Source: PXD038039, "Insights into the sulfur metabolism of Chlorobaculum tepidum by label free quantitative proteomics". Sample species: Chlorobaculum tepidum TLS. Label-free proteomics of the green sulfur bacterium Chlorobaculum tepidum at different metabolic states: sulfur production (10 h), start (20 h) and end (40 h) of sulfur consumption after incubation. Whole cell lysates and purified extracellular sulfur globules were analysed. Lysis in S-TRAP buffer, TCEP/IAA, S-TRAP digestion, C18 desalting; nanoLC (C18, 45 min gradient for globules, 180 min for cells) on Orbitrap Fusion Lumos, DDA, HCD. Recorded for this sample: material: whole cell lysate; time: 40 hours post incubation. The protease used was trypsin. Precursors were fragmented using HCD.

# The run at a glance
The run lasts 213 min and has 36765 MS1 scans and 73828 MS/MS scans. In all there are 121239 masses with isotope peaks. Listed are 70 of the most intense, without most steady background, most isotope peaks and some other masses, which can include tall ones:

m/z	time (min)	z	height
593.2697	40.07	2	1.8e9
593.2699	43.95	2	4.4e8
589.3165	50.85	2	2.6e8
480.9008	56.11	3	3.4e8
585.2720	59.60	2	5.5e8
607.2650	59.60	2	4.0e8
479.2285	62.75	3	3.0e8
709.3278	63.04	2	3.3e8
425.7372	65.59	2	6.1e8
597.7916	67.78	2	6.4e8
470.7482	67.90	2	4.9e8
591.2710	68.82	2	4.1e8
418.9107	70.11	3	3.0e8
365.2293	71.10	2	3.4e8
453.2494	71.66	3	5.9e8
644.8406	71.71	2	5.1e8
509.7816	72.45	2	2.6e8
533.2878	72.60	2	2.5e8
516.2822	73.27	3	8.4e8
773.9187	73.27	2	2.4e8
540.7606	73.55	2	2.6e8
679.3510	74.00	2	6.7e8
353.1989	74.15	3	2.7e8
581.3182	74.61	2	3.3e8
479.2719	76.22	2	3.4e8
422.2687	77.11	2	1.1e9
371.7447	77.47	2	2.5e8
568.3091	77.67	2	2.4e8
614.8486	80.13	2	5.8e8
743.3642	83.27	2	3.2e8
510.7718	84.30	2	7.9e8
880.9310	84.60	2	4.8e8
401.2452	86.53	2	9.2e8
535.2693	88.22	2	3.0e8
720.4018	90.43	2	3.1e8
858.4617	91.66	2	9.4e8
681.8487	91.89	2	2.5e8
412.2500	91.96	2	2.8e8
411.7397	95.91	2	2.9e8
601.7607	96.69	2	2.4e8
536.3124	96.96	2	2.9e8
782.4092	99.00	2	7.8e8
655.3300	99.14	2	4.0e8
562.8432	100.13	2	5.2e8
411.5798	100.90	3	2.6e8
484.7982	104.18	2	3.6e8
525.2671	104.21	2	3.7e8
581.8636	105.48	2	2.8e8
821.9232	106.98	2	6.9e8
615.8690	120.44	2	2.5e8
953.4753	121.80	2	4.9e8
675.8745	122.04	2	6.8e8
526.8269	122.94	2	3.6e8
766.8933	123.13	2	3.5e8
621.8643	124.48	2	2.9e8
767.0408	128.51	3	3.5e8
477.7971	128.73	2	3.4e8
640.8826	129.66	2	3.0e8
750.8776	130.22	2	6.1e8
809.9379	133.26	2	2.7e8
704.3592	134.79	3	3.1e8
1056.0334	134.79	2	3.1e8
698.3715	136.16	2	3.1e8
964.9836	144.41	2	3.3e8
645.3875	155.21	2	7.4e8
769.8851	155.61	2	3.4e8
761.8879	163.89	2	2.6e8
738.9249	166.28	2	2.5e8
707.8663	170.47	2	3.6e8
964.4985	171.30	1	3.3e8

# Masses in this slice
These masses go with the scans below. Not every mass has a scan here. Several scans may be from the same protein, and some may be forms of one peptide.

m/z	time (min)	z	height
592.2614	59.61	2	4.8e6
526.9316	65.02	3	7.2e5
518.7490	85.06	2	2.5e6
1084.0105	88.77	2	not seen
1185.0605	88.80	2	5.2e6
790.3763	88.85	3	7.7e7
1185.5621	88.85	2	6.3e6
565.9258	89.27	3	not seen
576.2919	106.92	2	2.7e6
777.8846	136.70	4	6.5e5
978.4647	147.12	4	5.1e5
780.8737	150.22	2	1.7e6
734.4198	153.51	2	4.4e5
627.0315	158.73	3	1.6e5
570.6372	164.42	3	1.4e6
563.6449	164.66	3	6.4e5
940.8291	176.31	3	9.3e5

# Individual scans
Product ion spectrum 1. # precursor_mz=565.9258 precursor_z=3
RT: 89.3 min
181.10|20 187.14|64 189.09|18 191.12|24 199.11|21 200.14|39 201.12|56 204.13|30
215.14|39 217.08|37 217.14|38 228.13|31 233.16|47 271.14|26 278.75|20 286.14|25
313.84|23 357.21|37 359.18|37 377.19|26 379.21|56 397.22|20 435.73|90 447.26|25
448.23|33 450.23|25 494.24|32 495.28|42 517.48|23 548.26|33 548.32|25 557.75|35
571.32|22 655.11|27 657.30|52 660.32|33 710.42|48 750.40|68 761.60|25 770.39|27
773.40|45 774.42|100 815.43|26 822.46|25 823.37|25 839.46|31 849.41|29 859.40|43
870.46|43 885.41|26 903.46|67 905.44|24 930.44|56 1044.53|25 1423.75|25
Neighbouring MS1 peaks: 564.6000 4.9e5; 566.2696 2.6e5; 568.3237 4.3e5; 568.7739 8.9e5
Marked peaks: none
Peptide candidates: unidentified

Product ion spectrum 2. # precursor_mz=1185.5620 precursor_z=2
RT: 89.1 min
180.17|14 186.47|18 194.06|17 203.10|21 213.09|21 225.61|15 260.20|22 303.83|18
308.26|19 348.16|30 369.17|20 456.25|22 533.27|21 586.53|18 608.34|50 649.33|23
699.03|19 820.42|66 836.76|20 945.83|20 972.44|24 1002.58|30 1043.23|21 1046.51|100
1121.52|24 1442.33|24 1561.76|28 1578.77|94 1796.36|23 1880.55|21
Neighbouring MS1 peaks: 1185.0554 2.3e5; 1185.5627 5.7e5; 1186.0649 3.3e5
Marked peaks: y2 = 260.20, y5 = 608.34, y7 = 820.42, y9 = 1046.51, y14 = 1578.77, b2 = 203.10, y14-NH3 = 1561.76, int(DP) = 213.09, int(PYS) = 348.16, int(PYSGK) = 533.27
Peptide candidates:
#1 TTSEGSIDPYSGKPEPDYANLK with an M+1 precursor [90%]
Protein: Adenylylsulfate reductase, beta subunit (aspB, Q8KE28)

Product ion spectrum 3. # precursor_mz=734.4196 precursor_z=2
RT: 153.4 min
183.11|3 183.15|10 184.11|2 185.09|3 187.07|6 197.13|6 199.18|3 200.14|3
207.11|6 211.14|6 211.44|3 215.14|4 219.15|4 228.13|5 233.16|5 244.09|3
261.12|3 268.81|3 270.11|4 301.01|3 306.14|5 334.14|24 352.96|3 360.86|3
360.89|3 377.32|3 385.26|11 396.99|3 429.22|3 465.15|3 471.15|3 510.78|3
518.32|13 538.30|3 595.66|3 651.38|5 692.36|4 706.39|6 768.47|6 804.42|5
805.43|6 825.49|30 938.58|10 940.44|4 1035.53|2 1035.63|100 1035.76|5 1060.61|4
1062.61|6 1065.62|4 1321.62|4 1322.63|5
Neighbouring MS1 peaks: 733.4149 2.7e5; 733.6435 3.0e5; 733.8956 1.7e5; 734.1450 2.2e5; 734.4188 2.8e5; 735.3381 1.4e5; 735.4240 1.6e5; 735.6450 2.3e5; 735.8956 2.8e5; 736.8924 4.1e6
Marked peaks: y3 = 385.26, y7 = 768.47, y8 = 825.49, y9 = 938.58, y10 = 1035.63, y10++ = 518.32, b2 = 187.07, b3 = 334.14, a3 = 306.14, int(PL-CO) = 183.15, int(VP) = 197.13, int(PL) = 211.14, int(LGG) = 228.13, int(PLGGNV) = 538.30
Peptide candidates:
#1 ADFVPLGGNVIPLR [99%]
Protein: Adenylylsulfate reductase, beta subunit (aspB, Q8KE28)

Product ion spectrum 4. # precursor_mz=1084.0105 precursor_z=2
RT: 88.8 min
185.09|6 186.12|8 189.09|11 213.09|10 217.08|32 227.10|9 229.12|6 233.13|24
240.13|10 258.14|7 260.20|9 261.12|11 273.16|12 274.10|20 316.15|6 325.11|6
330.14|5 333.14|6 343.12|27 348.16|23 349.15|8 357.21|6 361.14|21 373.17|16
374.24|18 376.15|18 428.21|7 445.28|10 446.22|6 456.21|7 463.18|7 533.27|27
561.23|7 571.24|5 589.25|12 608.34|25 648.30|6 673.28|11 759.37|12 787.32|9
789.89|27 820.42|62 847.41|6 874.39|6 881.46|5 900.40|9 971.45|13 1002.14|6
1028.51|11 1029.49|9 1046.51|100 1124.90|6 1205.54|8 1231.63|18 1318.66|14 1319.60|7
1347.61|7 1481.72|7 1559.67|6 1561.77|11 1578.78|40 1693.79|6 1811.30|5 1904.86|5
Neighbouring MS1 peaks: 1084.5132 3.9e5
Marked peaks: y2 = 260.20, y3 = 374.24, y4 = 445.28, y5 = 608.34, y7 = 820.42, y9 = 1046.51, y11 = 1231.63, y12 = 1318.66, y13 = 1481.72, y14 = 1578.78, y14++ = 789.89, y15 = 1693.79, y15++ = 847.41, b2 = 217.08, b3 = 274.10, b4 = 361.14, b6 = 589.25, b13 = 1347.61, b15 = 1559.67, y3-NH3 = 357.21, y9-H2O = 1028.51, y9-NH3 = 1029.49, b4-H2O = 343.12, b5-H2O = 456.21, b6-H2O = 571.24, a2 = 189.09, a4 = 333.14, int(DP-CO) = 185.09, int(GK) = 186.12, int(DP) = 213.09, int(PE) = 227.10, int(ID) = 229.12, int(PY-CO) = 233.13, int(GSI-H2O) = 240.13, int(GSI) = 258.14, int(PY) = 261.12, int(SGK) = 273.16, int(SID) = 316.15, int(PYS-H2O) = 330.14, int(PYS) = 348.16, int(YAN) = 349.15, int(GSID) = 373.17, int(DPY) = 376.15, int(DPYS) = 463.18, int(PYSGK) = 533.27, int(PDYAN) = 561.23, int(PEPDYA) = 673.28
Peptide candidates:
#1 SEGSIDPYSGKPEPDYANLK [99%]
Protein: Adenylylsulfate reductase, beta subunit (aspB, Q8KE28)

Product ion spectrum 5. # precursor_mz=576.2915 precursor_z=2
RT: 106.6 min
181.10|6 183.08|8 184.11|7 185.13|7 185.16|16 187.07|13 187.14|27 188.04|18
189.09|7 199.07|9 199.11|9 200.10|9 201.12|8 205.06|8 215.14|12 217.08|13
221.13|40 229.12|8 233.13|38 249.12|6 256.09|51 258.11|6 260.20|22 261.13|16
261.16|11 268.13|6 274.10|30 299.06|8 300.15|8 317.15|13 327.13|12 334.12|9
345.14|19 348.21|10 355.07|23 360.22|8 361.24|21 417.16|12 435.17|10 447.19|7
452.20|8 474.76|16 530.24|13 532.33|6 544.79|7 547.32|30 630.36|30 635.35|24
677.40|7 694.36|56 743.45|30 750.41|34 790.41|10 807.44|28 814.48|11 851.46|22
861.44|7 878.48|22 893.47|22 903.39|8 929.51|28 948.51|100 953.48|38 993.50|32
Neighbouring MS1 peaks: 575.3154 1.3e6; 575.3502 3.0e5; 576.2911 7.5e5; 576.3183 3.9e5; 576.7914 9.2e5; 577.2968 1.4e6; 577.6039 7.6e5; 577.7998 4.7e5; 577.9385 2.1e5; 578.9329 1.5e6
Marked peaks: y2 = 260.20, y3 = 361.24, y4 = 547.32, y5 = 694.36, y6 = 807.44, y7 = 878.48, y8 = 993.50, b3 = 274.10, b4 = 345.14, y5-CH4SO = 630.36, y6-CH4SO = 743.45, y6-NH3 = 790.41, y7-CH4SO = 814.48, y8-CH4SO = 929.51, b3-H2O = 256.09, b4-H2O = 327.13, a4 = 317.15, int(DAI) = 300.15, int(M(+15.99)WT-H2O) = 417.16, int(M(+15.99)WT) = 435.17, int(DAIM(+15.99)) = 447.19
Peptide candidates:
#1 GTDAIM(+15.99)WTIK [99%]
Protein: Adenylylsulfate reductase, beta subunit (aspB, Q8KE28)

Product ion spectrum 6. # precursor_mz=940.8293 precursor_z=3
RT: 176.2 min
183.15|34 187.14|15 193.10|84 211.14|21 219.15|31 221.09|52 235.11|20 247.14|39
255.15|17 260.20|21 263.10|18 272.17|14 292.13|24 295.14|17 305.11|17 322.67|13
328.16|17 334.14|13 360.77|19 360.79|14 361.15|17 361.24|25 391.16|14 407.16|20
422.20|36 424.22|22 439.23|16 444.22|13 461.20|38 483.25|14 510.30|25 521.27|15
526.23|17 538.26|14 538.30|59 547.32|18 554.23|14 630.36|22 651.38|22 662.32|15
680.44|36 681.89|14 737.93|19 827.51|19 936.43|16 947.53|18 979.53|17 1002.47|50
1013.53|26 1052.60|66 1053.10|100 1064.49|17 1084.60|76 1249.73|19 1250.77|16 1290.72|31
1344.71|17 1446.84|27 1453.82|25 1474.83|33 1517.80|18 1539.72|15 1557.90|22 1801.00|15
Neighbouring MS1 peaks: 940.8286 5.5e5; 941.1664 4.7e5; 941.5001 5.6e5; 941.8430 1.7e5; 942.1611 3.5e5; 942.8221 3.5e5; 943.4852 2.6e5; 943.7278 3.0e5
Against scan 5, this peptide measures about 1668.90 Da heavier. The peaks in common include scan 5's y2, y3 and y4.
Marked peaks: y2 = 260.20, y3 = 361.24, y4 = 547.32, y13 = 1517.80, y18++ = 979.53, y20++ = 1084.60, b2 = 221.09, b3 = 292.13, b4 = 407.16, b5 = 554.23, y5-CH4SO = 630.36, y13-CH4SO = 1453.82, y18-CH4SO++ = 947.53, y20-CH4SO++ = 1052.60, a2 = 193.10, a5 = 526.23, int(GGNV) = 328.16, int(ADF) = 334.14, int(PLGGN) = 439.23, int(PLGGNV) = 538.30, y20-CH4SO++ 13C = 1053.10
Peptide candidates:
#1 GYADFVPLGGNVIPLRGTDAIM(+15.99)WTIK [90%]
Protein: Adenylylsulfate reductase, beta subunit (aspB, Q8KE28)

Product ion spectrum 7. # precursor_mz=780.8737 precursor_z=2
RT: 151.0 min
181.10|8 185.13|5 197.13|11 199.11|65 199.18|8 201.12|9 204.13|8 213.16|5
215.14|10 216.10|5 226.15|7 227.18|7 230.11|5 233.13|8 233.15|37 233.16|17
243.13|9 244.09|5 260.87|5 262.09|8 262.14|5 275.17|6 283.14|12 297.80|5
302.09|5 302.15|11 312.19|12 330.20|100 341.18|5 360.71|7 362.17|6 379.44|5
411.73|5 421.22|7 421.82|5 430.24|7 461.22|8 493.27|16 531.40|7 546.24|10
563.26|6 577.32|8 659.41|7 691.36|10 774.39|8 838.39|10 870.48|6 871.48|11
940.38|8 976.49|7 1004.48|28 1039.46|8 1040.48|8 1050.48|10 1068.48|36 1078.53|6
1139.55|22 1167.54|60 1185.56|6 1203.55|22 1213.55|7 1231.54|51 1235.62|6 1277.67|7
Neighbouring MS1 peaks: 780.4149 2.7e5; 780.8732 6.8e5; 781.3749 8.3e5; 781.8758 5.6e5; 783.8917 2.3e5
Marked peaks: y2 = 233.15, y3 = 330.20, y4 = 493.27, b2 = 226.15, b4 = 430.24, b5 = 577.32, b6 = 691.36, b7 = 838.39, b9 = 1068.48, b10 = 1231.54, y2-H2O = 215.14, y3-H2O = 312.19, b7-CH4SO = 774.39, b8-H2O++ = 461.22, b9-CH4SO = 1004.48, b10-CH4SO = 1167.54, a10 = 1203.55, int(PGF) = 302.15, int(YPT) = 362.17, int(PGFFN) = 563.26
Peptide candidates:
#1 KPGFFNM(+15.99)TEYPTL [99%]
Protein: Adenylylsulfate reductase, beta subunit (aspB, Q8KE28)

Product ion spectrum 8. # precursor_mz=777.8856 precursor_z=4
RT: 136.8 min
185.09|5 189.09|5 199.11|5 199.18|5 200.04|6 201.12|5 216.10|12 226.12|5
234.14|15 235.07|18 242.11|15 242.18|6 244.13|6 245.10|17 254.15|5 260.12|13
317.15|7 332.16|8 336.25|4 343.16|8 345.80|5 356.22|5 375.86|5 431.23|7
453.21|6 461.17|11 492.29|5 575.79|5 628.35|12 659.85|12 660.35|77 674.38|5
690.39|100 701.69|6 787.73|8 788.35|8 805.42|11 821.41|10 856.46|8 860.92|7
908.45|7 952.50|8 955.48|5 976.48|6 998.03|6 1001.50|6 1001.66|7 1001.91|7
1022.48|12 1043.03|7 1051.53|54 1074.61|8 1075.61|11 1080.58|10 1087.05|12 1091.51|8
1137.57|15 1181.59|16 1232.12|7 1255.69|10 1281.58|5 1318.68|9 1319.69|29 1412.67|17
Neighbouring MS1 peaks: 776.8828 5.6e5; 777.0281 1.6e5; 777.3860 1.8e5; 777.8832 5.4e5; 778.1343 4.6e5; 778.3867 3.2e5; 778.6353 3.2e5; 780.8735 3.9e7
Marked peaks: y4 = 492.29, y6 = 690.39, y7 = 805.42, y8 = 952.50, y9 = 1080.58, y15++ = 860.92, y19++ = 1051.53, y20++ = 1087.05, y21++ = 1137.57, y22+++ = 787.73, y23+++ = 821.41, b3 = 260.12, y19-NH3++ = 1043.03, b3-H2O = 242.11, int(PAG) = 226.12, int(SQT) = 317.15
Peptide candidates:
#1 TASQTSATSTAPAGRPNGWADKFDPTGFLR [90%]
Protein: Transport permease protein (CT0183, Q8KFY7)

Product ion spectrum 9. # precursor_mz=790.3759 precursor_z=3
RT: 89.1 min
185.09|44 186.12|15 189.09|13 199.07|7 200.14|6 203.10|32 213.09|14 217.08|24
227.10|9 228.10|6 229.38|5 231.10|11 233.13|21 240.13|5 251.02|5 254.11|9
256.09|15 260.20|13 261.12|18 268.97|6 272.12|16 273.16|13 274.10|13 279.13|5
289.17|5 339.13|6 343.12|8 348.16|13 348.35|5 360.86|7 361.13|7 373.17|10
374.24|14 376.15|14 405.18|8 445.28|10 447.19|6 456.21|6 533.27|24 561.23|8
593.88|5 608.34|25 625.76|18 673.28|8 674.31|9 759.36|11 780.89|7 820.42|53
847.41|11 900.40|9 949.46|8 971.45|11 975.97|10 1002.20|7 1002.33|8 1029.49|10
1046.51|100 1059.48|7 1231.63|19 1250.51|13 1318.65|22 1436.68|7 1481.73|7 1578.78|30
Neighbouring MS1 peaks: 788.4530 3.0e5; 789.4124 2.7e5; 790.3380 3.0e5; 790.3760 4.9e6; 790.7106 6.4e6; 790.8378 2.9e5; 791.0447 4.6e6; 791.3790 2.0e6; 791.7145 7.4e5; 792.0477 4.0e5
Relative to scan 4, the neutral mass is about 202.10 Da heavier. The peaks in common include scan 4's y5, y7, y9, y11, y12, y13, y14 and y15++.
Marked peaks: y2 = 260.20, y3 = 374.24, y4 = 445.28, y5 = 608.34, y7 = 820.42, y8 = 949.46, y9 = 1046.51, y11 = 1231.63, y12 = 1318.65, y13 = 1481.73, y14 = 1578.78, y15++ = 847.41, y18++ = 975.97, b2 = 203.10, y9-NH3 = 1029.49, y14-H2O++ = 780.89, b2-H2O = 185.09, b3-H2O = 272.12, int(GK) = 186.12, int(TS) = 189.09, int(SE-H2O) = 199.07, int(DP) = 213.09, int(SE) = 217.08, int(PE) = 227.10, int(PY-CO) = 233.13, int(SEG-H2O) = 256.09, int(PY) = 261.12, int(SGK) = 273.16, int(SEG) = 274.10, int(PYS) = 348.16, int(SEGS) = 361.13, int(GSID) = 373.17, int(DPY) = 376.15, int(PYSG) = 405.18, int(PDYA) = 447.19, int(PYSGK) = 533.27, int(PDYAN) = 561.23, int(PEPDYA) = 673.28, int(PDYANL) = 674.31
Peptide candidates:
#1 TTSEGSIDPYSGKPEPDYANLK [99%]
Protein: Adenylylsulfate reductase, beta subunit (aspB, Q8KE28)

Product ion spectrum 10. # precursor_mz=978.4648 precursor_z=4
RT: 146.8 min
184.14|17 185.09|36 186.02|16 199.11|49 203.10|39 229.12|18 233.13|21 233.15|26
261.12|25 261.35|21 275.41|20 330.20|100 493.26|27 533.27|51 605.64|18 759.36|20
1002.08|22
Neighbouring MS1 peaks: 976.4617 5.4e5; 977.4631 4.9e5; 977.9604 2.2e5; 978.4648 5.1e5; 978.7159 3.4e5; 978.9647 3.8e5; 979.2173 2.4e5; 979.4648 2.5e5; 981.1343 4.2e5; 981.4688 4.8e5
Relative to scan 7, the neutral mass is about 2350.10 Da heavier. The peaks in common include that scan's y2, y3 and y4.
Marked peaks: y2 = 233.15, y3 = 330.20, y4 = 493.26, b2 = 203.10, b2-H2O = 185.09, int(PT) = 199.11, int(ID) = 229.12, int(PY-CO) = 233.13, int(PY) = 261.12, int(PYSGK) = 533.27
Peptide candidates:
#1 TTSEGSIDPYSGKPEPDYANLKKPGFFNM(+15.99)TEYPTL [60%]
Protein: Adenylylsulfate reductase, beta subunit (aspB, Q8KE28), if the peptide is right

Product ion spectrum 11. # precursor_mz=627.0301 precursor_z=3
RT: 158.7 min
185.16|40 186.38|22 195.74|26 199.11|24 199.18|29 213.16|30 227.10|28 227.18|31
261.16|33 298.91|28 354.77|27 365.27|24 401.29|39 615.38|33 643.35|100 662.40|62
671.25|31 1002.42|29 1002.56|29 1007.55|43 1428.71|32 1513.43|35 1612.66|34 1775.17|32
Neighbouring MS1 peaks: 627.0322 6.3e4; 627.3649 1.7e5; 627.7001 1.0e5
Marked peaks: y3 = 401.29, y5 = 615.38, y8 = 1007.55, b2 = 227.18, b6 = 662.40, a2 = 199.18
Peptide candidates:
#1 IIAHINPLTYQVDLLR [90%]
Protein: Transport permease protein (CT0183, Q8KFY7)

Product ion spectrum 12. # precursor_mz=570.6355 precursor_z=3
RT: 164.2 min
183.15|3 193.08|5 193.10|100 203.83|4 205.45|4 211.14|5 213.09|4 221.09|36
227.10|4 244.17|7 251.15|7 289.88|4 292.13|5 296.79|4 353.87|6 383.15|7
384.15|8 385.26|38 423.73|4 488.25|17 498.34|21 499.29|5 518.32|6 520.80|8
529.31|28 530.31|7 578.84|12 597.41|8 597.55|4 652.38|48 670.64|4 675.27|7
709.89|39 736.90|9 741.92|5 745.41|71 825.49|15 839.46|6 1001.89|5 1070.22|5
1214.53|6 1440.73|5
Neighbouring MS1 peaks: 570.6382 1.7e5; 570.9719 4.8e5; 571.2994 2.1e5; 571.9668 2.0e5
Marked peaks: none
Peptide candidates: no confident match

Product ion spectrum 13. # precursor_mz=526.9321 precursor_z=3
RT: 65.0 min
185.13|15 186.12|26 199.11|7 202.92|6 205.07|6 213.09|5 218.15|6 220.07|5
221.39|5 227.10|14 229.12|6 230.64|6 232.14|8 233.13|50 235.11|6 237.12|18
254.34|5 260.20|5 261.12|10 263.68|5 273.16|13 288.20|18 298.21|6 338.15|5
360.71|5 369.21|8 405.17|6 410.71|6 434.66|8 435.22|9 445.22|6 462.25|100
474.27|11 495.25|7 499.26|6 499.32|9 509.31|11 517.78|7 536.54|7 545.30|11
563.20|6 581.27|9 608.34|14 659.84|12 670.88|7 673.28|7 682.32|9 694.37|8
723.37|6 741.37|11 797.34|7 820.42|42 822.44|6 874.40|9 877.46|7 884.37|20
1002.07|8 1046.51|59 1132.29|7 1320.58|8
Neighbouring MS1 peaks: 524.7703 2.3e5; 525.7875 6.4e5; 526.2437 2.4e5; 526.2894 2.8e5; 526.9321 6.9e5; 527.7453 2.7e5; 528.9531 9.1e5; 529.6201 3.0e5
Against scan 4, the neutral mass is about 588.23 Da lighter. The peaks in common include scan 4's y2, y5, y7 and y9.
Marked peaks: y2 = 260.20, y5 = 608.34, y6 = 723.37, y7 = 820.42, y7++ = 410.71, y9 = 1046.51, y12++ = 659.84, y13++ = 741.37, b2 = 261.12, b4 = 405.17, a2 = 233.13, int(SGK) = 273.16, int(PEPDYA) = 673.28
Peptide candidates:
#1 PYSGKPEPDYANLK [99%]
Protein: Adenylylsulfate reductase, beta subunit (aspB, Q8KE28)

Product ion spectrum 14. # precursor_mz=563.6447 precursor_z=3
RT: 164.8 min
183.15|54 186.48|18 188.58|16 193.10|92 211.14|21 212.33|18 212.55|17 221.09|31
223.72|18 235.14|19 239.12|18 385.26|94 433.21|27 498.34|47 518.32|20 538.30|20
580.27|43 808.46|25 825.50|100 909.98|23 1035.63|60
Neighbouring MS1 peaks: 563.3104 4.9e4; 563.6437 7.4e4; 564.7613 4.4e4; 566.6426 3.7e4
Marked peaks: y3 = 385.26, y4 = 498.34, y8 = 825.50, y10 = 1035.63, y10++ = 518.32, b2 = 221.09, a2 = 193.10, int(PL-CO) = 183.15, int(PL) = 211.14, int(ADFV) = 433.21, int(PLGGNV) = 538.30
Peptide candidates:
#1 GYADFVPLGGNVIPLR with an M+1 precursor [90%]
Protein: Adenylylsulfate reductase, beta subunit (aspB, Q8KE28)

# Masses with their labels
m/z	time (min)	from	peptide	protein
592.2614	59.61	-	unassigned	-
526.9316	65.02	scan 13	PYSGKPEPDYANLK	aspB
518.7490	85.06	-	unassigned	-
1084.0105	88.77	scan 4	SEGSIDPYSGKPEPDYANLK	aspB
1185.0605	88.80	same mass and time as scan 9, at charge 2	TTSEGSIDPYSGKPEPDYANLK	aspB
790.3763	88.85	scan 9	TTSEGSIDPYSGKPEPDYANLK	aspB
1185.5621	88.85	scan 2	TTSEGSIDPYSGKPEPDYANLK with an M+1 precursor	aspB
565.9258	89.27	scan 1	unassigned	-
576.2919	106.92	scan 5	GTDAIM(+15.99)WTIK	aspB
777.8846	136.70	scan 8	TASQTSATSTAPAGRPNGWADKFDPTGFLR	Transport permease protein (Q8KFY7)
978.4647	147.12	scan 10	TTSEGSIDPYSGKPEPDYANLKKPGFFNM(+15.99)TEYPTL (uncertain)	aspB, if the peptide is right
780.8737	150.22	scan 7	KPGFFNM(+15.99)TEYPTL	aspB
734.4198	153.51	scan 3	ADFVPLGGNVIPLR	aspB
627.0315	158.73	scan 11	IIAHINPLTYQVDLLR	Transport permease protein (Q8KFY7)
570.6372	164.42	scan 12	unassigned	-
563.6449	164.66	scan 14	GYADFVPLGGNVIPLR with an M+1 precursor	aspB
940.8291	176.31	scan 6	GYADFVPLGGNVIPLRGTDAIM(+15.99)WTIK	aspB

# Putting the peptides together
- Scans 2, 3, 4, 5, 6, 7, 9, 13 and 14: 8 peptides of Adenylylsulfate reductase, beta subunit (aspB, Q8KE28). These scans cover residues 66-91 and 106-140 of its 140 residues. Scan 10 may belong here too.
- Scans 8 and 11: 2 peptides of Transport permease protein (CT0183, Q8KFY7). These scans cover residues 2-31 and 226-241 of its 281 residues.